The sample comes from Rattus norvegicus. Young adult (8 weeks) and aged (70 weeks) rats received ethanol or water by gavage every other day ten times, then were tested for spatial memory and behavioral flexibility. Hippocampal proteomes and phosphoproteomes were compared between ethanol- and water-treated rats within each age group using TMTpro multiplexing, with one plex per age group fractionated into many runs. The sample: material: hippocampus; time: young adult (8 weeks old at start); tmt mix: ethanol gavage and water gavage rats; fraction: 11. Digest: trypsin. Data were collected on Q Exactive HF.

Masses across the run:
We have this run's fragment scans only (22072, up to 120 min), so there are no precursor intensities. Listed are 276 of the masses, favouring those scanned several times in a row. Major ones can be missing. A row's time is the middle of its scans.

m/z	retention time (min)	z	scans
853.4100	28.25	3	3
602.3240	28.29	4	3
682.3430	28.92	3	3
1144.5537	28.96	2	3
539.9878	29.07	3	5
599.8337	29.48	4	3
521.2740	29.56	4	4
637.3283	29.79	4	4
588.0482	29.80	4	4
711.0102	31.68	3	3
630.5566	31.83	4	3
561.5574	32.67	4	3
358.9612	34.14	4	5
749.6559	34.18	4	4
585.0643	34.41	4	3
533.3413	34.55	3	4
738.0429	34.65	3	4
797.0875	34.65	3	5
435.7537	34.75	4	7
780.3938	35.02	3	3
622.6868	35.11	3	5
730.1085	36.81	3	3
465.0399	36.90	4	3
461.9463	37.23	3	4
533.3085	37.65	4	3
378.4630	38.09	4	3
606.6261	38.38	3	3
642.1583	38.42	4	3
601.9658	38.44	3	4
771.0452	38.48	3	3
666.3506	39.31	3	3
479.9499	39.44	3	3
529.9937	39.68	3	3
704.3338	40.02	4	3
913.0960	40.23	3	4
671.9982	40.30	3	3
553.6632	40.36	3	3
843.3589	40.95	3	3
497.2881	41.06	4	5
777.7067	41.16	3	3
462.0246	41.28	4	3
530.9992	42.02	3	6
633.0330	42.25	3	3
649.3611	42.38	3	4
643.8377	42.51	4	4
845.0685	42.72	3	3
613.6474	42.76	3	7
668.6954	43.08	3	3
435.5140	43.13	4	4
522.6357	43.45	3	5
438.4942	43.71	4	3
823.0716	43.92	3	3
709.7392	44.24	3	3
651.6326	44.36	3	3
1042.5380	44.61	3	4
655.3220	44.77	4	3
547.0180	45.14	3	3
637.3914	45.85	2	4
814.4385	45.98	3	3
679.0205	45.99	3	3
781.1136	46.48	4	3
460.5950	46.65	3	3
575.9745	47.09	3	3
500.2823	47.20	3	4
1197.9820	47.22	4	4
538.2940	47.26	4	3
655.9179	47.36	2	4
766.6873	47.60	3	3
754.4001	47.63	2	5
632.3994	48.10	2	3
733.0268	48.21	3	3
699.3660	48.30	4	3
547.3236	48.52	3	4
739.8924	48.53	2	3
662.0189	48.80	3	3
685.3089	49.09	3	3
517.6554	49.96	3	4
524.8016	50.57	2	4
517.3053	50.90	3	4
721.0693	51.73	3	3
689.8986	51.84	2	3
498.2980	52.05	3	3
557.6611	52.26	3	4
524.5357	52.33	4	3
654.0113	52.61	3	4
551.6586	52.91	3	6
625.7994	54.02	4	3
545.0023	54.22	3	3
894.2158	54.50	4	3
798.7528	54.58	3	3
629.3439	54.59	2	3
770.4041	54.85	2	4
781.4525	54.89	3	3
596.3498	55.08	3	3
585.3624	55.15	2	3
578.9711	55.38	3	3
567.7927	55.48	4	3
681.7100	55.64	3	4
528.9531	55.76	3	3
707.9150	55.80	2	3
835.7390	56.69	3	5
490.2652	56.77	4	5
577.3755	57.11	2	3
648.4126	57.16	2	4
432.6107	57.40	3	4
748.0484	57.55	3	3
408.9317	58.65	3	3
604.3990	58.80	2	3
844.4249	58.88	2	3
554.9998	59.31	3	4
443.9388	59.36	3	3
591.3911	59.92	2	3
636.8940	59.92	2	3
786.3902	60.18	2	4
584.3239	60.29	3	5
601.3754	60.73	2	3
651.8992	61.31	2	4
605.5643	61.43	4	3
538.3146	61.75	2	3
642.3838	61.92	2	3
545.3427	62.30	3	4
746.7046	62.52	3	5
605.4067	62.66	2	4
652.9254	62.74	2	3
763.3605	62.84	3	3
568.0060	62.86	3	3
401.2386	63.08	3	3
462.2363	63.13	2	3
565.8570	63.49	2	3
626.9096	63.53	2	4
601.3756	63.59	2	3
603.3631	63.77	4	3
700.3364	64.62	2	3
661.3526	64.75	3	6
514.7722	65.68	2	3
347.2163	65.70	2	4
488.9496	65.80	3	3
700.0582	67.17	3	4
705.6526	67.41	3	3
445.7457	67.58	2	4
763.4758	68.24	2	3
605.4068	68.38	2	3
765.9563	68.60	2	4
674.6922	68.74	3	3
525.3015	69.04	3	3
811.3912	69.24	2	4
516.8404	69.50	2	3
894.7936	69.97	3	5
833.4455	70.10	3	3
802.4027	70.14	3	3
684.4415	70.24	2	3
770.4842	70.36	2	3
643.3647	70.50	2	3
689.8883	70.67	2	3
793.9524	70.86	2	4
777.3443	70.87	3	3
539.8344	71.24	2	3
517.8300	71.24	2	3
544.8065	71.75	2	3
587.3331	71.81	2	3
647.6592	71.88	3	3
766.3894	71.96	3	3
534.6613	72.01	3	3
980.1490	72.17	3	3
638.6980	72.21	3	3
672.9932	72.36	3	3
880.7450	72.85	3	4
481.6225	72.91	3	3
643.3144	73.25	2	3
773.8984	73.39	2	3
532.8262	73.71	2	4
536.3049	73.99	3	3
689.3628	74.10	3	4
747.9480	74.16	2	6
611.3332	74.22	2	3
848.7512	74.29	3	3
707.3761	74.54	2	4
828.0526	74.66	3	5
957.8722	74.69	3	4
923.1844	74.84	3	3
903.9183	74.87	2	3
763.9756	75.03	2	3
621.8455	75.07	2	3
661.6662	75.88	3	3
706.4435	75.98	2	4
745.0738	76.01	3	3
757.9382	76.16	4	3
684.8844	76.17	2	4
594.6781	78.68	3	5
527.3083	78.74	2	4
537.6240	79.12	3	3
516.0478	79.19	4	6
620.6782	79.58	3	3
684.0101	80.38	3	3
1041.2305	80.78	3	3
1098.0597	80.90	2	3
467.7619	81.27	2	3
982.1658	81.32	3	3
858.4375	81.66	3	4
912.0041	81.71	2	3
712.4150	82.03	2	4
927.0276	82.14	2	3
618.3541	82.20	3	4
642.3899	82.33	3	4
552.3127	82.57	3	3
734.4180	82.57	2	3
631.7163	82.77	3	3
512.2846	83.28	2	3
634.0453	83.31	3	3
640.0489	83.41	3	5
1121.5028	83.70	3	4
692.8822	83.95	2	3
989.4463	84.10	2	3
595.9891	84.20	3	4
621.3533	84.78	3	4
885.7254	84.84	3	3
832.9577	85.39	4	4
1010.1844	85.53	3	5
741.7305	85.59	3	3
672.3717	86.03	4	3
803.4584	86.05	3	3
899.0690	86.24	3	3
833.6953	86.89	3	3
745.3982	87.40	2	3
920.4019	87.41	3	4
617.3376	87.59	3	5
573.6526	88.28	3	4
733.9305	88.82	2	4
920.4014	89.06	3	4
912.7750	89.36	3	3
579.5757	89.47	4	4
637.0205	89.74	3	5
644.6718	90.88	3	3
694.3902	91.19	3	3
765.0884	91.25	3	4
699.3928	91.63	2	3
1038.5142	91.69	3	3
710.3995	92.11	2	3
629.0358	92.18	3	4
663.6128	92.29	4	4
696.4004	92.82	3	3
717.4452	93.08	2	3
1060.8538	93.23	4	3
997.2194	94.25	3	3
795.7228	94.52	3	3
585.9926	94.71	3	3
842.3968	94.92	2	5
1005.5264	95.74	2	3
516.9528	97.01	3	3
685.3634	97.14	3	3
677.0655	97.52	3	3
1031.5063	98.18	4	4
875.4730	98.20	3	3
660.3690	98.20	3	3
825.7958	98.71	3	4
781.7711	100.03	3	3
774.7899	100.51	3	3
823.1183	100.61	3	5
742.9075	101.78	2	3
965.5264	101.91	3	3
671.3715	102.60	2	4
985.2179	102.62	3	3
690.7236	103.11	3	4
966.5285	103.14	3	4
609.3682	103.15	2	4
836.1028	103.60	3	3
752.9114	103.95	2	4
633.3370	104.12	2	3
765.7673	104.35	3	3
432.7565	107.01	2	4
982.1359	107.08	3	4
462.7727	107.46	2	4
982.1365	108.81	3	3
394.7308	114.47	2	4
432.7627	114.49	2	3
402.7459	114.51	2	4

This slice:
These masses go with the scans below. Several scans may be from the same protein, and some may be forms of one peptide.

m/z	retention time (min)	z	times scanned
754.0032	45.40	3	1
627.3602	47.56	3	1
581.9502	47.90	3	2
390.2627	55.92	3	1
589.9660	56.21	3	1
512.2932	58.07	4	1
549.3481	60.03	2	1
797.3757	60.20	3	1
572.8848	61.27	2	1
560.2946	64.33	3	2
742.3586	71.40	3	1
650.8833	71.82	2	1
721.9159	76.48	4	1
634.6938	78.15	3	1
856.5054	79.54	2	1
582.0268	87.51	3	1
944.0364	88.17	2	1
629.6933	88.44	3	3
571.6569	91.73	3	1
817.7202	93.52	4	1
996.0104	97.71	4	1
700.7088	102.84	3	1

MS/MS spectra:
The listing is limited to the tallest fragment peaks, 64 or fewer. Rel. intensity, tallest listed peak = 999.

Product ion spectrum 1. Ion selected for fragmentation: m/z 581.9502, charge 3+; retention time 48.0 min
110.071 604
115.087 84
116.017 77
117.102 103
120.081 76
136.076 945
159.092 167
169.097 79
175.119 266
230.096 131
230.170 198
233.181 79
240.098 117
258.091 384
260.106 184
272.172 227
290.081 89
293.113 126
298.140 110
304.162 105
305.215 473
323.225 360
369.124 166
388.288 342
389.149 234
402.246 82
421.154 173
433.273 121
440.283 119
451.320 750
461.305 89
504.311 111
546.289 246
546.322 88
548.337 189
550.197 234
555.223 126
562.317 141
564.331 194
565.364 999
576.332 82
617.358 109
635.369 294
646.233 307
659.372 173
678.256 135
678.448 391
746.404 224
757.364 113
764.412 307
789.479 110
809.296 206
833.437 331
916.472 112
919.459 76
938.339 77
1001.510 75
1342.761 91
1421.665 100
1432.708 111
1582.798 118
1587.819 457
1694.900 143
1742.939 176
Possible peptides:
  VC[+57.0215]EPC[+57.0215]YEQLNK[+304.2071] (0.99)
Source protein: Hepatocyte growth factor-regulated tyrosine kinase substrate (Hgs, Q9JJ50)
Marked peaks:
| m/z | ion |
|---|---|
| 565.364 | y2 |
| 136.076 | Imm-Y |
| 451.320 | y1 |
| 305.215 | whole tag |
| 678.448 | y3 |
| 646.233 | b5 |
| 550.197 | EPC[+57.0215]Y internal |
| 389.149 | b3 |
| 809.296 | b6 |
| 548.337 | y2-NH3 |
| 260.106 | b2 |
| 421.154 | PC[+57.0215]Y internal |
| 678.256 | PC[+57.0215]YEQ internal |
| 789.479 | y4-NH3 |
| 938.339 | b7 |

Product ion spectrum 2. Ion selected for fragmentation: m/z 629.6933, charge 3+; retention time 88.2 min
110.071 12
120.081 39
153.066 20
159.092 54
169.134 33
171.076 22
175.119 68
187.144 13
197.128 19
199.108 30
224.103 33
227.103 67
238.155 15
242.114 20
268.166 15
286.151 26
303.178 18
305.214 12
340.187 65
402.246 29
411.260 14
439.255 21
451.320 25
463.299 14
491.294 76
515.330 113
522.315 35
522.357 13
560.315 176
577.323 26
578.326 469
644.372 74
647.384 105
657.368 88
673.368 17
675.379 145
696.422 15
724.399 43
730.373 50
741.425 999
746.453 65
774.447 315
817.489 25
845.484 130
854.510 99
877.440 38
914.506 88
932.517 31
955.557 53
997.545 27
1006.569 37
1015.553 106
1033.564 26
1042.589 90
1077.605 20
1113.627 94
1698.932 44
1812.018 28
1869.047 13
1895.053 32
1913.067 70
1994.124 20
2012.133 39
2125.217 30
Possible peptides:
  [+304.2071]-WSPVASTLPELVQR (0.99)
Source protein: Dynactin subunit 2 (Dctn2, Q6AYH5)
Marked peaks:
| m/z | ion |
|---|---|
| 741.425 | y6 |
| 578.326 | b2 |
| 774.447 | b4 |
| 560.315 | b2-H2O |
| 675.379 | b3 |
| 845.484 | b5 |
| 515.330 | y4 |
| 1015.553 | b7-H2O |
| 647.384 | a3 |
| 854.510 | y7 |
| 1113.627 | y10 |
| 1042.589 | y9 |
| 914.506 | b6-H2O |
| 657.368 | b3-H2O |
| 491.294 | b1 |
| 644.372 | y5 |
| 175.119 | y1 |
| 227.103 | PE internal |
| 746.453 | a4 |
| 340.187 | LPE internal |
| 159.092 | Imm-W |
| 955.557 | y8 |
| 724.399 | y6-NH3 |
| 169.134 | PV-CO internal |
| 932.517 | b6 |
| 199.108 | PE-CO internal |
| 402.246 | y3 |
| 286.151 | y2-NH3 |
| 1033.564 | b7 |
| 817.489 | a5 |
| 439.255 | PELV internal |
| 197.128 | PV internal |
| 303.178 | y2 |
| 268.166 | PVA internal |
| 463.299 | a1 |
| 305.214 | whole tag |

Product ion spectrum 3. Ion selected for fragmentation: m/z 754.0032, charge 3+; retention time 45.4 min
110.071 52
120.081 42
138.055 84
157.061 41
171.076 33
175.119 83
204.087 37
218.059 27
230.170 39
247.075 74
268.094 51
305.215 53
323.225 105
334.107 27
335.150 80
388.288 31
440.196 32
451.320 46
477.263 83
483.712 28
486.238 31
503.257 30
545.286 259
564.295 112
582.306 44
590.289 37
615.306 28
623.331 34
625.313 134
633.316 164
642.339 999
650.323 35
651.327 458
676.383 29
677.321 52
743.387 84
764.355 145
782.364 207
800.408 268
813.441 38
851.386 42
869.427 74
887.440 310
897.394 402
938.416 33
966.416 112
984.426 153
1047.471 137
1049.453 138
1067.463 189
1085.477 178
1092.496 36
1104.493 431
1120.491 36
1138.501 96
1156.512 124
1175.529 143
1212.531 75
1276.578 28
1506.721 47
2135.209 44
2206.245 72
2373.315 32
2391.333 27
Possible peptides:
  [+304.2071]-GN[+0.9840]SSMDSTAGC[+57.0215]SGTPPIC[+57.0215]R (0.98)
Source protein: Neurofibromin (Nf1, P97526)
Marked peaks:
| m/z | ion |
|---|---|
| 642.339 | y5 |
| 651.327 | b4 |
| 1104.493 | y10 |
| 897.394 | b6 |
| 887.440 | y8 |
| 800.408 | y7 |
| 545.286 | y4 |
| 782.364 | b5 |
| 1067.463 | b8-H2O |
| 1085.477 | b8 |
| 633.316 | b4-H2O |
| 984.426 | b7 |
| 764.355 | b5-H2O |
| 1175.529 | y11 |
| 1047.471 | y9 |
| 625.313 | y5-NH3 |
| 1156.512 | b9 |
| 966.416 | b7-H2O |
| 564.295 | b3 |
| 1138.501 | b9-H2O |
| 743.387 | y6 |
| 477.263 | b2 |
| 175.119 | y1 |
| 335.150 | y2 |
| 247.075 | MD internal |
| 869.427 | y8-H2O |
| 305.215 | whole tag |
| 623.331 | a4 |
| 1276.578 | y12 |
| 334.107 | SMD internal |
| 218.059 | GC[+57.0215] internal |

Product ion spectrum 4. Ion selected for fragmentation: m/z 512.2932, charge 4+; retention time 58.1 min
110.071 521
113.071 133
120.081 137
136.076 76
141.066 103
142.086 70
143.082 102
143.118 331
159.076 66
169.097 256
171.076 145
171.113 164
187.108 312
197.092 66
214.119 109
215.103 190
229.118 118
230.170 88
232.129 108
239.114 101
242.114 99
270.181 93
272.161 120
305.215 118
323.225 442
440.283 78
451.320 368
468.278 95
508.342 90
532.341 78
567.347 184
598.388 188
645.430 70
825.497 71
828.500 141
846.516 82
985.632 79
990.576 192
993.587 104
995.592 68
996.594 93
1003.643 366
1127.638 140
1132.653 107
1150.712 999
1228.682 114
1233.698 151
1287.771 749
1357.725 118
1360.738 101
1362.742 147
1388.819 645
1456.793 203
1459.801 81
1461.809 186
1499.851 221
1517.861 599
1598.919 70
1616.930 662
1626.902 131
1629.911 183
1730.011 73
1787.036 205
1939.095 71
Possible peptides: unidentified

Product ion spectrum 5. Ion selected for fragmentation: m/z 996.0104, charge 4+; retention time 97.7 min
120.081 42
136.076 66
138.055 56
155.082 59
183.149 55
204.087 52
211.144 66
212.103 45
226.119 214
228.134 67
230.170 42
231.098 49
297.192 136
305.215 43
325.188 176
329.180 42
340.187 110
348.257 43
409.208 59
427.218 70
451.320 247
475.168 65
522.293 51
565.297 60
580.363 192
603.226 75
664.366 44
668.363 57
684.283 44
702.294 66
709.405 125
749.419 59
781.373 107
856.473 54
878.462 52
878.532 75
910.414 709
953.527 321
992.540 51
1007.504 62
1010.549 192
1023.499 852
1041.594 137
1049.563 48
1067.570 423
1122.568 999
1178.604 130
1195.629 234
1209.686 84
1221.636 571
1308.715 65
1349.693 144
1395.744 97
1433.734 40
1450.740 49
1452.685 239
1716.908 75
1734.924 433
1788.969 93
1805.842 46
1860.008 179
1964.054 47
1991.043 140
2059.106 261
Possible peptides:
  [+304.2071]-MESEELVVQTEEDVPGAVPLESIQGGPFEEK[+304.2071] (0.99)
Source protein: protein-tyrosine-phosphatase (Ptprt, A0ABK0M3K7)
Marked peaks:
| m/z | ion |
|---|---|
| 1122.568 | b7 |
| 1023.499 | b6 |
| 910.414 | b5 |
| 1221.636 | b8 |
| 1734.924 | y13 |
| 1067.570 | y7 |
| 953.527 | y5 |
| 2059.106 | y17 |
| 451.320 | y1 |
| 1195.629 | y8 |
| 226.119 | PGA internal |
| 1010.549 | y6 |
| 580.363 | y2 |
| 325.188 | VPGA internal |
| 1349.693 | b9 |
| 1178.604 | y8-NH3 |
| 709.405 | y3 |
| 340.187 | PLE internal |
| 781.373 | b4 |
| 1395.744 | y10 |
| 1716.908 | y13-H2O |
| 427.218 | PLES internal |
| 228.134 | VQ internal |
| 211.144 | PL internal |
| 475.168 | ESEE internal |
| 1308.715 | y9 |
| 565.297 | b2 |
| 155.082 | PG internal |
| 668.363 | PLESIQ internal |
| 183.149 | PL-CO internal |
| 856.473 | y4 |
| 992.540 | y6-H2O |
| 1450.740 | b10 |
| 231.098 | TE internal |
| 1049.563 | y7-H2O |
| 1805.842 | b13-H2O |
| 212.103 | GGP internal |
| 305.215 | whole tag |
| 329.180 | VQT internal |
| 120.081 | Imm-F |

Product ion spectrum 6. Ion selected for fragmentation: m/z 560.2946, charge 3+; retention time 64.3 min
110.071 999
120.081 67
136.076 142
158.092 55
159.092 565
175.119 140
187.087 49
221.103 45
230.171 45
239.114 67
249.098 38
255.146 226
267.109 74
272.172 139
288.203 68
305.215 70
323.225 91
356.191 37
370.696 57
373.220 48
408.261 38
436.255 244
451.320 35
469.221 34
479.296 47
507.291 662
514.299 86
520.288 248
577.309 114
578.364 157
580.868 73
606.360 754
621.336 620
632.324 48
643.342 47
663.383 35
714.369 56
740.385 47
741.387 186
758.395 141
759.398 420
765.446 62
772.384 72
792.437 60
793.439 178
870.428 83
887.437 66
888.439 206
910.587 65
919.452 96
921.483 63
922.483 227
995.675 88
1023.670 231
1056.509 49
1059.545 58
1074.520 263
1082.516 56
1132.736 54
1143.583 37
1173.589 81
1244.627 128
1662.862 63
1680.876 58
Possible peptides: not identified

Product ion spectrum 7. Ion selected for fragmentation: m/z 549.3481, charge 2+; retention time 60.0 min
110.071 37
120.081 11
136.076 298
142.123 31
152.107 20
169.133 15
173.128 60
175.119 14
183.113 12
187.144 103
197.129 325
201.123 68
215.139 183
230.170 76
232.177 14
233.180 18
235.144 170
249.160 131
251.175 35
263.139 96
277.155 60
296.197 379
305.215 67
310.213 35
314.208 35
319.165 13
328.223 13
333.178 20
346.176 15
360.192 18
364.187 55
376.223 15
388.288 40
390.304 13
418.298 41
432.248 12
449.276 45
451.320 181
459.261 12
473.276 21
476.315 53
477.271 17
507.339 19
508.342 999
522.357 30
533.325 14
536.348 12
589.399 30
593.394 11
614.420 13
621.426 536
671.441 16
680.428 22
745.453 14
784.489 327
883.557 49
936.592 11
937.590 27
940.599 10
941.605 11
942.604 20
Possible peptides:
  LTVYLGK[+304.2071] (0.98)
Source protein: Beta-arrestin-1 (Arrb1, P29066) (or a close relative)
Marked peaks:
| m/z | ion |
|---|---|
| 508.342 | y2 |
| 621.426 | y3 |
| 296.197 | b3-H2O |
| 784.489 | y4 |
| 197.129 | b2-H2O |
| 136.076 | Imm-Y |
| 215.139 | b2 |
| 451.320 | y1 |
| 235.144 | VY-CO internal |
| 249.160 | YL-CO internal |
| 187.144 | a2 |
| 263.139 | VY internal |
| 201.123 | TV internal |
| 305.215 | whole tag |
| 173.128 | TV-CO internal |
| 277.155 | YL internal |
| 364.187 | TVY internal |
| 883.557 | y5 |
| 449.276 | a4 |
| 314.208 | b3 |
| 477.271 | b4 |
| 376.223 | VYL internal |
| 346.176 | TVY-H2O internal |
| 459.261 | b4-H2O |
| 183.113 | TV-H2O internal |

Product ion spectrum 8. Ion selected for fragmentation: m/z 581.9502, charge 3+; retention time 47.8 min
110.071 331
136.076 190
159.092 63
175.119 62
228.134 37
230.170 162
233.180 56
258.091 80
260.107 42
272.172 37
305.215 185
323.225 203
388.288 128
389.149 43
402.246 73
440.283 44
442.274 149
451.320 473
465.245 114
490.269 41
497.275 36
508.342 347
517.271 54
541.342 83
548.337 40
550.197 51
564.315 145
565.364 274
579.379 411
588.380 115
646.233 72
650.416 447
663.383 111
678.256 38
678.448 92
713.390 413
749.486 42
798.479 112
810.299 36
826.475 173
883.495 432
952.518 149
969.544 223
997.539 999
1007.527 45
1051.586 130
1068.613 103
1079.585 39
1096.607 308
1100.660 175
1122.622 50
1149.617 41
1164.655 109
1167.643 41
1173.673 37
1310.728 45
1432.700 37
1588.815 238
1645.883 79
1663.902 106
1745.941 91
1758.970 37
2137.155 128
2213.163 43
The same precursor as scan 1 and at about the same time. Recurring here: scan 1's b2, b3, b5, y1, y2 and y3.
Possible peptides:
  VC[+57.0215]EPC[+57.0215]YEQLNK[+304.2071] (0.90)
Source protein: Hepatocyte growth factor-regulated tyrosine kinase substrate (Hgs, Q9JJ50)
Marked peaks:
| m/z | ion |
|---|---|
| 451.320 | y1 |
| 565.364 | y2 |
| 136.076 | Imm-Y |
| 305.215 | whole tag |
| 678.448 | y3 |
| 646.233 | b5 |
| 389.149 | b3 |
| 260.107 | b2 |
| 548.337 | y2-NH3 |

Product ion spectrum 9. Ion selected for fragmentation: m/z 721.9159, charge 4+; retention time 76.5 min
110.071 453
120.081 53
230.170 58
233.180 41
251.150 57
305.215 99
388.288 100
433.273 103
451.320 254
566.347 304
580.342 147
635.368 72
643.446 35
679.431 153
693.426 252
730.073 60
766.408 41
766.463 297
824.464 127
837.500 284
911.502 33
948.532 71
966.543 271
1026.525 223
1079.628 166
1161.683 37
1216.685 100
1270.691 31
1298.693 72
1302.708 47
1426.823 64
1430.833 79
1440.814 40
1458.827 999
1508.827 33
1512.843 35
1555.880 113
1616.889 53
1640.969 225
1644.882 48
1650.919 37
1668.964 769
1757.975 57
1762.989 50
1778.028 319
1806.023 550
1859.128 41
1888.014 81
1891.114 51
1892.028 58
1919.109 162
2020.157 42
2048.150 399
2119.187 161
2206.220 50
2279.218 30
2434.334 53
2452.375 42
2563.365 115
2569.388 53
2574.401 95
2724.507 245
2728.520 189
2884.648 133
Possible peptides:
  [+304.2071]-QFLMSDK[+304.2071]PLHLEASLDK[+304.2071] (0.99)
Source protein: Beta-arrestin-1 (Arrb1, P29066)
Marked peaks:
| m/z | ion |
|---|---|
| 1458.827 | b7 |
| 1668.964 | b9 |
| 1806.023 | b10 |
| 110.071 | Imm-H |
| 2048.150 | b12 |
| 1778.028 | a10 |
| 566.347 | y2 |
| 766.463 | y4 |
| 837.500 | y5 |
| 966.543 | y6 |
| 451.320 | y1 |
| 693.426 | b3 |
| 1640.969 | a9 |
| 1026.525 | b6 |
| 1079.628 | y7 |
| 1919.109 | b11 |
| 2119.187 | b13 |
| 679.431 | y3 |
| 580.342 | b2 |
| 2884.648 | prec |
| 824.464 | b4 |
| 1555.880 | b8 |
| 433.273 | b1 |
| 1216.685 | y8 |
| 305.215 | whole tag |
| 1430.833 | a7 |
| 635.368 | SDK[+304.2071] internal |
| 948.532 | y6-H2O |
| 1426.823 | y10 |
| 251.150 | LH internal |
| 120.081 | Imm-F |
| 2434.334 | b16 |
| 1891.114 | a11 |
| 2206.220 | b14 |
| 2452.375 | y16 |
| 2020.157 | a12 |
| 766.408 | MSDK[+304.2071] internal |
| 1859.128 | y11 |
| 1440.814 | b7-H2O |
| 643.446 | K[+304.2071]PL internal |
| 911.502 | b5 |

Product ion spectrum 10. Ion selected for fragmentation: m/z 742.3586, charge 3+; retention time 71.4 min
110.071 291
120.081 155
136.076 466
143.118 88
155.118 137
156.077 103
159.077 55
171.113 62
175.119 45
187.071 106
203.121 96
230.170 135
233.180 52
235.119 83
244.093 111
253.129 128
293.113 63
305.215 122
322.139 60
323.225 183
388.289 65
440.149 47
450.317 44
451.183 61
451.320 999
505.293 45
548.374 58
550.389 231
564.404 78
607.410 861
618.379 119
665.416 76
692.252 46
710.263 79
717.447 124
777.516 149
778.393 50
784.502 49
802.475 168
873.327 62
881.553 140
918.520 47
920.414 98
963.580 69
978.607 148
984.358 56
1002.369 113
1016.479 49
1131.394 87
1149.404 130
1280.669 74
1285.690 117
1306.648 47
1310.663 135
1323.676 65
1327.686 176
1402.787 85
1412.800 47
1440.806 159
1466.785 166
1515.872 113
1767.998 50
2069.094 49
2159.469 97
Possible peptides:
  TGYESGDYEM[+15.9949]LGEGLGVK[+304.2071] (0.99)
Source protein: Dynactin subunit 2 (Dctn2, Q6AYH5)
Marked peaks:
| m/z | ion |
|---|---|
| 451.320 | y1 |
| 607.410 | y3 |
| 136.076 | Imm-Y |
| 550.389 | y2 |
| 777.516 | y5 |
| 1149.404 | b10 |
| 305.215 | whole tag |
| 1002.369 | b9 |
| 244.093 | GEG internal |
| 187.071 | GE internal |
| 143.118 | LG-CO internal |
| 1131.394 | b10-H2O |
| 710.263 | b7 |
| 963.580 | y7 |
| 293.113 | YE internal |
| 171.113 | LG internal |
| 873.327 | b8 |
| 451.183 | b4 |
| 322.139 | b3 |
| 984.358 | b9-H2O |
| 159.077 | b2 |
| 440.149 | YEM[+15.9949] internal |
| 692.252 | b7-H2O |

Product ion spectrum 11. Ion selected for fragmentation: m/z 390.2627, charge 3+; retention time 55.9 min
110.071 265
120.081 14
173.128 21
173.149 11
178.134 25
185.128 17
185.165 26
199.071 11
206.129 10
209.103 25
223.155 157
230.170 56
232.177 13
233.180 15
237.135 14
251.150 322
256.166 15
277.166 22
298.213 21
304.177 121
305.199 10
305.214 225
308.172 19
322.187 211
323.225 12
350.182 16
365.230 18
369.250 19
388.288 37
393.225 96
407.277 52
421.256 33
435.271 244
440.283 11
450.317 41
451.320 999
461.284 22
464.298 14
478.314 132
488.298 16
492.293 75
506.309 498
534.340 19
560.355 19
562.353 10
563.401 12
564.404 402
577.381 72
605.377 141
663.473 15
Possible peptides:
  HLALAVLK[+304.2071] (0.99)
Source protein: Dedicator of cytokinesis 10 (Dock10, A0A8I6G204)
Marked peaks:
| m/z | ion |
|---|---|
| 451.320 | y1 |
| 506.309 | b5 |
| 564.404 | y2 |
| 251.150 | b2 |
| 110.071 | Imm-H |
| 435.271 | b4 |
| 305.214 | whole tag |
| 322.187 | b3 |
| 223.155 | a2 |
| 605.377 | b6 |
| 478.314 | a5 |
| 304.177 | b3-H2O |
| 577.381 | a6 |
| 407.277 | a4 |
| 298.213 | LAL internal |
| 369.250 | LALA internal |
| 185.128 | LA internal |
| 488.298 | b5-H2O |
| 663.473 | y3 |
| 256.166 | ALA internal |

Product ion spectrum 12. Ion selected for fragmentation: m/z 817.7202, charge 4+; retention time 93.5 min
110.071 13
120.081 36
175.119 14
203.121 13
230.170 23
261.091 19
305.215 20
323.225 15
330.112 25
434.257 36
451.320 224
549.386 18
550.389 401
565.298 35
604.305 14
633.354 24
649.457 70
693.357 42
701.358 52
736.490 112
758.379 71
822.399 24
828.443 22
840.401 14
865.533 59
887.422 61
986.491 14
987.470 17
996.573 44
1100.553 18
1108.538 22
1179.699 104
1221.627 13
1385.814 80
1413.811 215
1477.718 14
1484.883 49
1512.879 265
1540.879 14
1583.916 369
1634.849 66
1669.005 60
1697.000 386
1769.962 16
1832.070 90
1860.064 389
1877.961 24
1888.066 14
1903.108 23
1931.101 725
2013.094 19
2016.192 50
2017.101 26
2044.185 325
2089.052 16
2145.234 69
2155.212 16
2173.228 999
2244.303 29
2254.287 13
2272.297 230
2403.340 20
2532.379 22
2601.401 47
Possible peptides:
  [+304.2071]-VNDK[+304.2071]NPHVALYALEVMESVVK[+304.2071] (0.99)
Source protein: Hepatocyte growth factor-regulated tyrosine kinase substrate (Hgs, Q9JJ50)
Marked peaks:
| m/z | ion |
|---|---|
| 2173.228 | b14 |
| 1931.101 | b12 |
| 550.389 | y2 |
| 1860.064 | b11 |
| 1697.000 | b10 |
| 1583.916 | b9 |
| 2044.185 | b13 |
| 1512.879 | b8 |
| 2272.297 | b15 |
| 451.320 | y1 |
| 1413.811 | b7 |
| 736.490 | y4 |
| 1179.699 | b5 |
| 1832.070 | a11 |
| 1385.814 | a7 |
| 649.457 | y3 |
| 2145.234 | a14 |
| 1669.005 | a10 |
| 865.533 | y5 |
| 2016.192 | a13 |
| 1484.883 | a8 |
| 2601.401 | b18-H2O |
| 996.573 | y6 |
| 2244.303 | a15 |
| 633.354 | b3 |
| 1903.108 | a12 |
| 2532.379 | b17 |
| 305.215 | whole tag |
| 2403.340 | b16 |
| 261.091 | ME internal |
| 2155.212 | b14-H2O |
| 2254.287 | b15-H2O |
| 110.071 | Imm-H |

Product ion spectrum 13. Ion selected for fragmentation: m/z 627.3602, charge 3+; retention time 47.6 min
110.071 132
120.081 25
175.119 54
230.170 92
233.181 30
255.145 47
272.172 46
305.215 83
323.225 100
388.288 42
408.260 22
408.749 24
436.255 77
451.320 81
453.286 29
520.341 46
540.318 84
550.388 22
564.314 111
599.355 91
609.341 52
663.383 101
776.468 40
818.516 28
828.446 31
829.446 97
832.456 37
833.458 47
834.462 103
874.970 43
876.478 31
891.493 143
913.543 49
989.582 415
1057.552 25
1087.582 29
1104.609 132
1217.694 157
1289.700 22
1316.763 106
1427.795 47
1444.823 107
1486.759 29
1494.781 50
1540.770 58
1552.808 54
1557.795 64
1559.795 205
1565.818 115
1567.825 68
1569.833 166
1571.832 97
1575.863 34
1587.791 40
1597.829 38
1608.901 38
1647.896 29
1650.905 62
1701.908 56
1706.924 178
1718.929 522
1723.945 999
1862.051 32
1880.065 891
Possible peptides:
  [+304.2071]-MQVLN[+0.9840]GNGGK[+304.2071]PR (0.99)
Source protein: Connector enhancer of kinase suppressor of ras 2 (Cnksr2, Q9Z1T4)
Marked peaks:
| m/z | ion |
|---|---|
| 1880.065 | prec |
| 989.582 | y7 |
| 1217.694 | y9 |
| 891.493 | b5 |
| 1104.609 | y8 |
| 564.314 | b2 |
| 1444.823 | y11 |
| 1316.763 | y10 |
| 663.383 | b3 |
| 305.215 | whole tag |
| 436.255 | b1 |
| 175.119 | y1 |
| 255.145 | y2-NH3 |
| 1427.795 | y11-NH3 |
| 272.172 | y2 |
| 776.468 | b4 |
| 1608.901 | b10 |
| 1087.582 | y8-NH3 |
| 818.516 | y5 |
| 408.260 | a1 |

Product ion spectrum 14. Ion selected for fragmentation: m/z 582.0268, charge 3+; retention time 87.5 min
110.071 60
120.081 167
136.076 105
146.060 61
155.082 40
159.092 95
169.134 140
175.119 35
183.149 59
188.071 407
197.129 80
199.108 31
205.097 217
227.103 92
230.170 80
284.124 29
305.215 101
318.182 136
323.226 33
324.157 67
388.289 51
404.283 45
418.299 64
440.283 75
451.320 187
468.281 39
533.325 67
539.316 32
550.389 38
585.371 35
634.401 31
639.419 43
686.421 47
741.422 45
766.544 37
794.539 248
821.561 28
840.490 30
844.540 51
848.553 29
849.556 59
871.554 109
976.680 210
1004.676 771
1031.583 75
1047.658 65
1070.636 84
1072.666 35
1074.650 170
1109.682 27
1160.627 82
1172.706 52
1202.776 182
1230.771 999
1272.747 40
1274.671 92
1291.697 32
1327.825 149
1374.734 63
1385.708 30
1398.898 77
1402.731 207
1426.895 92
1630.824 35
Possible peptides:
  [+304.2071]-GK[+304.2071]PLPEPVLW (0.99)
Source protein: Cell adhesion molecule 2 (Cadm2, Q1WIM2)
Marked peaks:
| m/z | ion |
|---|---|
| 1230.771 | b6 |
| 1004.676 | b4 |
| 794.539 | b2 |
| 205.097 | y1 |
| 976.680 | a4 |
| 1202.776 | a6 |
| 1327.825 | b7 |
| 318.182 | y2 |
| 305.215 | whole tag |
| 159.092 | Imm-W |
| 1426.895 | b8 |
| 1398.898 | a8 |
| 324.157 | PEP internal |
| 766.544 | a2 |

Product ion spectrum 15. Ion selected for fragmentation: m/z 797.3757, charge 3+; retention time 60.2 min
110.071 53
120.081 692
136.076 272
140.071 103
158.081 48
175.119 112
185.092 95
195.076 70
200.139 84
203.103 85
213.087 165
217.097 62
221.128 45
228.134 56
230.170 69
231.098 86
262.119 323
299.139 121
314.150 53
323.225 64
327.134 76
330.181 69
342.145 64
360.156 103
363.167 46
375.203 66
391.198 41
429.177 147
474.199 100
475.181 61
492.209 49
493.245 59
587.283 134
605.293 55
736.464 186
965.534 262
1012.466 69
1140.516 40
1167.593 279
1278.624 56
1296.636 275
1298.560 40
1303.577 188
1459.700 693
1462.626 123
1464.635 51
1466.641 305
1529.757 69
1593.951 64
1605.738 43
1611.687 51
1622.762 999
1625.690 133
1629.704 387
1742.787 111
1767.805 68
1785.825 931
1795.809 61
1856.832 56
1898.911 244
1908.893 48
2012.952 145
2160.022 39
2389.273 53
Possible peptides:
  ETFNLYYYESDNDK[+304.2071]ER (0.99)
Source protein: receptor protein-tyrosine kinase (Epha4, D3ZZK3)
Marked peaks:
| m/z | ion |
|---|---|
| 1622.762 | y10 |
| 1785.825 | y11 |
| 1459.700 | y9 |
| 120.081 | Imm-F |
| 262.119 | FN internal |
| 1167.593 | y7 |
| 1296.636 | y8 |
| 136.076 | Imm-Y |
| 965.534 | y5 |
| 1898.911 | y12 |
| 736.464 | y3 |
| 213.087 | b2-H2O |
| 2012.952 | y13 |
| 587.283 | b5-H2O |
| 299.139 | YY-CO internal |
| 175.119 | y1 |
| 360.156 | b3-H2O |
| 474.199 | b4-H2O |
| 231.098 | b2 |
| 203.103 | a2 |
| 200.139 | NL-CO internal |
| 327.134 | YY internal |
| 1767.805 | y11-H2O |
| 375.203 | FNL internal |
| 475.181 | b4-NH3 |
| 228.134 | NL internal |
| 1278.624 | y8-H2O |
| 605.293 | b5 |
| 492.209 | b4 |
| 363.167 | TFN internal |
| 1605.738 | y10-NH3 |
| 391.198 | NLY internal |
| 2160.022 | y14 |

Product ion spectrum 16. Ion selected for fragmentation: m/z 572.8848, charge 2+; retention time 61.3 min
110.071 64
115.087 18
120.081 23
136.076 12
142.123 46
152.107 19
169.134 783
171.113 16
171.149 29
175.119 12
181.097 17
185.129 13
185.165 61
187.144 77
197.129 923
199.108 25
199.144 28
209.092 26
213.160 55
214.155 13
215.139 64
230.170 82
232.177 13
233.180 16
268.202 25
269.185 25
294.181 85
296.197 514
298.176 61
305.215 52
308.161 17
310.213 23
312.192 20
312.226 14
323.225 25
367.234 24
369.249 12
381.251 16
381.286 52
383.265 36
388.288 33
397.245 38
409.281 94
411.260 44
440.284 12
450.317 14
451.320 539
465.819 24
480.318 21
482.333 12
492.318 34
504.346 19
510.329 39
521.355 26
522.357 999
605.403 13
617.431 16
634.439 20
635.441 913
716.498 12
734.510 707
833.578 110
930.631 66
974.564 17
Possible peptides:
  LTPVVLAK[+304.2071] (0.99)
Source protein: Dynactin subunit 2 (Dctn2, Q6AYH5)
Marked peaks:
| m/z | ion |
|---|---|
| 522.357 | y2 |
| 197.129 | b2-H2O |
| 635.441 | y3 |
| 734.510 | y4 |
| 451.320 | y1 |
| 296.197 | PVV internal |
| 833.578 | y5 |
| 409.281 | PVVL internal |
| 294.181 | b3-H2O |
| 187.144 | a2 |
| 930.631 | y6 |
| 215.139 | b2 |
| 185.165 | VL-CO internal |
| 298.176 | TPV internal |
| 213.160 | VL internal |
| 305.215 | whole tag |
| 411.260 | b4 |
| 510.329 | b5 |
| 397.245 | TPVV internal |
| 383.265 | a4 |
| 492.318 | b5-H2O |
| 171.149 | VV-CO internal |
| 199.144 | VV internal |
| 199.108 | TP internal |
| 465.819 | y6++ |
| 480.318 | PVVLA internal |
| 312.192 | b3 |
| 504.346 | y2-H2O |
| 181.097 | TP-H2O internal |
| 171.113 | TP-CO internal |
| 617.431 | y3-H2O |
| 312.226 | VVL internal |
| 185.129 | LA internal |
| 605.403 | b6-H2O |
| 482.333 | a5 |
| 716.498 | y4-H2O |

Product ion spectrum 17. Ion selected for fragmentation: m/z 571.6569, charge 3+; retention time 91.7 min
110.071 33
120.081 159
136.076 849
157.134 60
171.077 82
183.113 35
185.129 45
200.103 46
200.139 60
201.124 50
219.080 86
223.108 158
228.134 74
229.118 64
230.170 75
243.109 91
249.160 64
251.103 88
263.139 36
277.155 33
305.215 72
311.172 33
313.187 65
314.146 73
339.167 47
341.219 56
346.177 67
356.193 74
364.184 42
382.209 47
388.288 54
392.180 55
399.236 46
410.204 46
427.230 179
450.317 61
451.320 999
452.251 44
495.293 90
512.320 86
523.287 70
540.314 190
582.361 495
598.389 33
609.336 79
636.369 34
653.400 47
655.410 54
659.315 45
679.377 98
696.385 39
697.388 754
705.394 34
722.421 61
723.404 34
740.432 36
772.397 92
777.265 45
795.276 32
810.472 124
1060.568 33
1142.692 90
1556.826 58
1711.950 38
Possible peptides:
  LAQNILSYLDMK[+304.2071] (0.99)
Source protein: BAG family molecular chaperone regulator 5 (Bag5, Q5QJC9)
Marked peaks:
| m/z | ion |
|---|---|
| 451.320 | y1 |
| 136.076 | Imm-Y |
| 697.388 | y3 |
| 582.361 | y2 |
| 540.314 | b5 |
| 427.230 | b4 |
| 223.108 | SY-CO internal |
| 810.472 | y4 |
| 679.377 | y3-H2O |
| 243.109 | QN internal |
| 251.103 | SY internal |
| 512.320 | a5 |
| 356.193 | QNI internal |
| 228.134 | NI internal |
| 314.146 | AQN internal |
| 305.215 | whole tag |
| 523.287 | b5-NH3 |
| 346.177 | LSY-H2O internal |
| 313.187 | b3 |
| 229.118 | LD internal |
| 249.160 | YL-CO internal |
| 722.421 | b7-H2O |
| 157.134 | a2 |
| 200.139 | NI-CO internal |
| 341.219 | NIL internal |
| 392.180 | YLD internal |
| 201.124 | LS internal |
| 653.400 | b6 |
| 399.236 | a4 |
| 200.103 | AQ internal |
| 410.204 | b4-NH3 |
| 185.129 | b2 |
| 364.184 | LSY internal |
| 740.432 | b7 |
| 183.113 | LS-H2O internal |
| 723.404 | b7-NH3 |
| 636.369 | b6-NH3 |
| 277.155 | YL internal |
| 1060.568 | y6 |

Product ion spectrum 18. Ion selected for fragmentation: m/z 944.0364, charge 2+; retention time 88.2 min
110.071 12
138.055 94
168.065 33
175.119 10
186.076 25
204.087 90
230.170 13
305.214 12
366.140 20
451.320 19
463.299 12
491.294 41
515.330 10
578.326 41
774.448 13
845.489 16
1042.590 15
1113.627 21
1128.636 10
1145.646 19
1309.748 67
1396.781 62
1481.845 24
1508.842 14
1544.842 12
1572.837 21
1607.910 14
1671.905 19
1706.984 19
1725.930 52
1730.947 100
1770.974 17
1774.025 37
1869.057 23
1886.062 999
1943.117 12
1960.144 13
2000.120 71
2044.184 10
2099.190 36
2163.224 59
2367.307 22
The same neutral mass as scan 2, at another charge and at about the same time. Recurring here: scan 2's b1, b2, b4, b5, y1, y4, y9 and y10.
Possible peptides:
  [+304.2071]-WSPVASTLPELVQR (0.90)
Source protein: Dynactin subunit 2 (Dctn2, Q6AYH5)
Marked peaks:
| m/z | ion |
|---|---|
| 1309.748 | y12 |
| 1396.781 | y13 |
| 491.294 | b1 |
| 578.326 | b2 |
| 1113.627 | y10 |
| 845.489 | b5 |
| 1042.590 | y9 |
| 774.448 | b4 |
| 463.299 | a1 |
| 305.214 | whole tag |
| 175.119 | y1 |
| 515.330 | y4 |
| 1128.636 | b8-H2O |

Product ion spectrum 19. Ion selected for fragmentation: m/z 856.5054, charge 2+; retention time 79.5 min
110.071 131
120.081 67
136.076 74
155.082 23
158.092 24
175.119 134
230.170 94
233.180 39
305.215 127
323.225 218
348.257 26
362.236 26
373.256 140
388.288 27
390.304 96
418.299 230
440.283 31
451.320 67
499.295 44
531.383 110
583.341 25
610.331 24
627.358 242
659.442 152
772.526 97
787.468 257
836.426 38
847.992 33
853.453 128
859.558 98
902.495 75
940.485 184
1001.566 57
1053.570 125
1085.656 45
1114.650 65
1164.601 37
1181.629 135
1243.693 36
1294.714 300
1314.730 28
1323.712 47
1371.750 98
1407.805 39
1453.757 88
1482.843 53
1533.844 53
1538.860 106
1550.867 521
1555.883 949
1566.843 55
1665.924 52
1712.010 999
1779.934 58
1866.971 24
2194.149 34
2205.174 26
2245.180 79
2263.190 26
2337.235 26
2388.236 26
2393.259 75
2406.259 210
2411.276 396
Possible peptides:
  [+304.2071]-ILQISPEGPLQGR (0.99)
Source protein: Dedicator of cytokinesis 10 (Dock10, A0A8I6G204)
Marked peaks:
| m/z | ion |
|---|---|
| 1712.010 | prec |
| 1294.714 | y12 |
| 627.358 | y6 |
| 418.299 | b1 |
| 940.485 | y9 |
| 659.442 | b3 |
| 1181.629 | y11 |
| 175.119 | y1 |
| 853.453 | y8 |
| 305.215 | whole tag |
| 1053.570 | y10 |
| 531.383 | b2 |
| 859.558 | b5 |
| 772.526 | b4 |
| 390.304 | a1 |
| 1085.656 | b7 |
| 836.426 | y8-NH3 |
| 1164.601 | y11-NH3 |
| 847.992 | prec-NH3++ |
| 610.331 | y6-NH3 |
| 158.092 | y1-NH3 |

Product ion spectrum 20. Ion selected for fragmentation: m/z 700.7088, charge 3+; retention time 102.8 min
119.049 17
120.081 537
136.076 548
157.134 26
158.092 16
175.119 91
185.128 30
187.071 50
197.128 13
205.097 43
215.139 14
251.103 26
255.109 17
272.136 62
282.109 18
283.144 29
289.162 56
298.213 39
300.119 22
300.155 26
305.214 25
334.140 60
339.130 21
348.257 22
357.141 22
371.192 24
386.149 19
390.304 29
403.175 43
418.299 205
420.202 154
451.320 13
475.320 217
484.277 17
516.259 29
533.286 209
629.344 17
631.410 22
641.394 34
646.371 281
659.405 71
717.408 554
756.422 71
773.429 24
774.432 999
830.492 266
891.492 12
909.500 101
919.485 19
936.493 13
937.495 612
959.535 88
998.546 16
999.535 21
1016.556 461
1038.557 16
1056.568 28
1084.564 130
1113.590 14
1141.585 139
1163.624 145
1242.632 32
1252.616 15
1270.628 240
Possible peptides:
  [+304.2071]-LGPSDYFGEIALLMNR (0.99)
Source protein: cAMP-dependent protein kinase type I-alpha regulatory subunit (Prkar1a, P09456)
Marked peaks:
| m/z | ion |
|---|---|
| 774.432 | b5 |
| 937.495 | b6 |
| 717.408 | y6 |
| 136.076 | Imm-Y |
| 120.081 | Imm-F |
| 1016.556 | y9 |
| 646.371 | y5 |
| 830.492 | y7 |
| 1270.628 | b9 |
| 475.320 | b2 |
| 533.286 | y4 |
| 418.299 | b1 |
| 420.202 | y3 |
| 1163.624 | y10 |
| 1141.585 | b8 |
| 1084.564 | b7 |
| 909.500 | a6 |
| 175.119 | y1 |
| 959.535 | y8 |
| 659.405 | b4 |
| 756.422 | b5-H2O |
| 272.136 | y2-NH3 |
| 334.140 | FGE internal |
| 289.162 | y2 |
| 187.071 | GE internal |
| 403.175 | y3-NH3 |
| 205.097 | FG internal |
| 298.213 | IAL internal |
| 641.394 | b4-H2O |
| 1242.632 | a9 |
| 185.128 | IA internal |
| 516.259 | y4-NH3 |
| 390.304 | a1 |
| 1056.568 | a7 |
| 300.155 | GEI internal |
| 157.134 | IA-CO internal |
| 305.214 | whole tag |
| 371.192 | GEIA internal |
| 357.141 | GPSD internal |
| 300.119 | PSD internal |
| 631.410 | a4 |
| 999.535 | y9-NH3 |
| 919.485 | b6-H2O |
| 282.109 | PSD-H2O internal |
| 629.344 | y5-NH3 |
| 158.092 | y1-NH3 |
| 998.546 | y9-H2O |
| 1252.616 | b9-H2O |
| 1113.590 | a8 |

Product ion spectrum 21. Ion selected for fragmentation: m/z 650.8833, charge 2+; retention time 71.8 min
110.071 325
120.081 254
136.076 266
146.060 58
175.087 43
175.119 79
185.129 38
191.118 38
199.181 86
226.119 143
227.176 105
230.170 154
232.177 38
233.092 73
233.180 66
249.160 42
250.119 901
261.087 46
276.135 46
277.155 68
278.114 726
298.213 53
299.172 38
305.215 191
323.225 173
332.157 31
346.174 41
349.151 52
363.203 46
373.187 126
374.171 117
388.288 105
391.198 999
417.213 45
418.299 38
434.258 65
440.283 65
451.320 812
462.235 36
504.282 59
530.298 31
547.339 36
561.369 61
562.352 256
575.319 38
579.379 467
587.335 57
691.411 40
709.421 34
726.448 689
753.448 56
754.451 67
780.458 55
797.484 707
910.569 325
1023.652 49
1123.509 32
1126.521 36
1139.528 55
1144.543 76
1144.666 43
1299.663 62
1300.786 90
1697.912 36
Possible peptides:
  NYLLAFQK[+304.2071] (0.99)
Source protein: WD repeat and FYVE domain-containing protein 3 (Wdfy3, A0A8I6A7K7)
Marked peaks:
| m/z | ion |
|---|---|
| 391.198 | b3 |
| 250.119 | a2 |
| 451.320 | y1 |
| 278.114 | b2 |
| 797.484 | y4 |
| 726.448 | y3 |
| 579.379 | y2 |
| 910.569 | y5 |
| 136.076 | Imm-Y |
| 562.352 | y2-NH3 |
| 120.081 | Imm-F |
| 305.215 | whole tag |
| 373.187 | b3-H2O |
| 374.171 | b3-NH3 |
| 227.176 | LL internal |
| 199.181 | LL-CO internal |
| 277.155 | YL internal |
| 561.369 | y2-H2O |
| 504.282 | b4 |
| 780.458 | y4-NH3 |
| 298.213 | LLA internal |
| 1023.652 | y6 |
| 363.203 | a3 |
| 261.087 | b2-NH3 |
| 276.135 | FQ internal |
| 249.160 | YL-CO internal |
| 185.129 | LA internal |
| 575.319 | b5 |
| 709.421 | y3-NH3 |

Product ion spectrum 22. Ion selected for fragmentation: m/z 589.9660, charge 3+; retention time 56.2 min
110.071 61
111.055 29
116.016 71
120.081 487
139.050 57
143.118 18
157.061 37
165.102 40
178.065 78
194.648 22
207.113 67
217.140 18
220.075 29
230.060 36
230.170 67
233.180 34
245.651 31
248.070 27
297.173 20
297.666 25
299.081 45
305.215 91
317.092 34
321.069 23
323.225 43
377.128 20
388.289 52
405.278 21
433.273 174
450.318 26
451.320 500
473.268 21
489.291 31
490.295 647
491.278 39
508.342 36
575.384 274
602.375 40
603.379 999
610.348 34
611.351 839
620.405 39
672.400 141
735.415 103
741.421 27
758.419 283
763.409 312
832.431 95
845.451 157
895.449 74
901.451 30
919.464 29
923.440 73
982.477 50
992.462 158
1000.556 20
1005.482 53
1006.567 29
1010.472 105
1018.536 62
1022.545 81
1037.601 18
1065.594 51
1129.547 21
Possible peptides:
  [+304.2071]-QGLC[+57.0215]C[+57.0215]SFC[+57.0215]K[+304.2071] (0.99)
Source protein: Diacylglycerol kinase beta (Dgkb, P49621)
Marked peaks:
| m/z | ion |
|---|---|
| 603.379 | b3 |
| 611.351 | y2 |
| 490.295 | b2 |
| 451.320 | y1 |
| 120.081 | Imm-F |
| 763.409 | b4 |
| 758.419 | y3 |
| 575.384 | a3 |
| 433.273 | b1 |
| 992.462 | b6-H2O |
| 845.451 | y4 |
| 1010.472 | b6 |
| 735.415 | a4 |
| 305.215 | whole tag |
| 895.449 | a5 |
| 923.440 | b5 |
| 1005.482 | y5 |
| 982.477 | a6 |
| 230.060 | C[+57.0215]S-H2O internal |
| 220.075 | C[+57.0215]S-CO internal |
| 248.070 | C[+57.0215]S internal |
| 297.666 | y2-NH3++ |
| 321.069 | C[+57.0215]C[+57.0215] internal |
| 405.278 | a1 |
| 473.268 | b2-NH3 |

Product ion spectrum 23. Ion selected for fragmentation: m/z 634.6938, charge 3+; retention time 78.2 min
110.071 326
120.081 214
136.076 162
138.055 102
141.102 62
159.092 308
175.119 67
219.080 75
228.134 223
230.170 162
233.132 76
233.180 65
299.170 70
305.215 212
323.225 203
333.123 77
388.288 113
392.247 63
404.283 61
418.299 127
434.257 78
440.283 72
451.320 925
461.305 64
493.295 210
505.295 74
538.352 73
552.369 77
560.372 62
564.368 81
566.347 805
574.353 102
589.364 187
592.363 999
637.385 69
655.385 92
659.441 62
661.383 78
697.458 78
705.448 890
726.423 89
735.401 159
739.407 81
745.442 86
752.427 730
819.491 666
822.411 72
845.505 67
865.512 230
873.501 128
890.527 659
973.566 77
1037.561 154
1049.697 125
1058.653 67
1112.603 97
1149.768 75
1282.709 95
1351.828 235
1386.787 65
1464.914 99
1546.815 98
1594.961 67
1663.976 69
Possible peptides:
  [+304.2071]-STVINAM[+15.9949]LWDK[+304.2071] (0.99)
Source protein: Mitofusin-2 (Mfn2, Q8R500)
Marked peaks:
| m/z | ion |
|---|---|
| 592.363 | b3 |
| 451.320 | y1 |
| 705.448 | b4 |
| 566.347 | y2 |
| 752.427 | y3 |
| 819.491 | b5 |
| 890.527 | b6 |
| 159.092 | Imm-W |
| 865.512 | y4 |
| 228.134 | IN internal |
| 305.215 | whole tag |
| 493.295 | b2 |
| 735.401 | y3-NH3 |
| 1037.561 | b7 |
| 873.501 | b6-NH3 |
| 574.353 | b3-H2O |
| 564.368 | a3 |
| 333.123 | NAM[+15.9949] internal |
| 973.566 | b7-CH4SO |
| 219.080 | AM[+15.9949] internal |
| 299.170 | INA internal |
| 392.247 | b1 |

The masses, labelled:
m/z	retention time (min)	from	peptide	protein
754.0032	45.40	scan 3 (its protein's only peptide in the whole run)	[+304.2071]-GN[+0.9840]SSMDSTAGC[+57.0215]SGTPPIC[+57.0215]R	Nf1 (rests on one peptide)
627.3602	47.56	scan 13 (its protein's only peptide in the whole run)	[+304.2071]-MQVLN[+0.9840]GNGGK[+304.2071]PR	Cnksr2 (rests on one peptide)
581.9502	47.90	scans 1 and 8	VC[+57.0215]EPC[+57.0215]YEQLNK[+304.2071]	Hgs
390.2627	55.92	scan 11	HLALAVLK[+304.2071]	Dock10
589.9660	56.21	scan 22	[+304.2071]-QGLC[+57.0215]C[+57.0215]SFC[+57.0215]K[+304.2071]	Dgkb
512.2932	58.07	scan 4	unlabelled	-
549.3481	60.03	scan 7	LTVYLGK[+304.2071]	Arrb1 (or a close relative)
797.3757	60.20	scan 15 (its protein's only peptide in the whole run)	ETFNLYYYESDNDK[+304.2071]ER	Epha4 (rests on one peptide)
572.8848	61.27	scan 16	LTPVVLAK[+304.2071]	Dctn2
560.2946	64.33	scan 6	unlabelled	-
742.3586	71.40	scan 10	TGYESGDYEM[+15.9949]LGEGLGVK[+304.2071]	Dctn2
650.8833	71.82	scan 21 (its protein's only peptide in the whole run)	NYLLAFQK[+304.2071]	Wdfy3 (rests on one peptide)
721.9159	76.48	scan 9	[+304.2071]-QFLMSDK[+304.2071]PLHLEASLDK[+304.2071]	Arrb1
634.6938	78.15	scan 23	[+304.2071]-STVINAM[+15.9949]LWDK[+304.2071]	Mfn2
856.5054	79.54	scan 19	[+304.2071]-ILQISPEGPLQGR	Dock10
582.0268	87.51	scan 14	[+304.2071]-GK[+304.2071]PLPEPVLW	Cadm2
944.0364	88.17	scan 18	[+304.2071]-WSPVASTLPELVQR	Dctn2
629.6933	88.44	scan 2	[+304.2071]-WSPVASTLPELVQR	Dctn2
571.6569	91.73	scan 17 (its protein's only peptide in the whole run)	LAQNILSYLDMK[+304.2071]	Bag5 (rests on one peptide)
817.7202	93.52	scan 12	[+304.2071]-VNDK[+304.2071]NPHVALYALEVMESVVK[+304.2071]	Hgs
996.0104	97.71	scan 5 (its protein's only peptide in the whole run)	[+304.2071]-MESEELVVQTEEDVPGAVPLESIQGGPFEEK[+304.2071]	Ptprt (rests on one peptide)
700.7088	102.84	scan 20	[+304.2071]-LGPSDYFGEIALLMNR	Prkar1a

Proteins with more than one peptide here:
- Scans 1, 8 and 12: 2 peptides of Hepatocyte growth factor-regulated tyrosine kinase substrate (Hgs, Q9JJ50). These scans cover residues 53-73 and 211-221 of its 776 residues.
- Scans 2, 10, 16 and 18: 3 peptides of Dynactin subunit 2 (Dctn2, Q6AYH5). These scans cover residues 79-96, 133-140 and 320-333 of its 402 residues.
- Scans 7 and 9: 2 peptides of Beta-arrestin-1 (Arrb1, P29066). These scans cover residues 18-24 and 189-205 of its 418 residues. 1 of the peptides could also come from a close relative.
- Scans 11 and 19: 2 peptides of Dedicator of cytokinesis 10 (Dock10, A0A8I6G204). These scans cover residues 287-299 and 1172-1179 of its 2193 residues.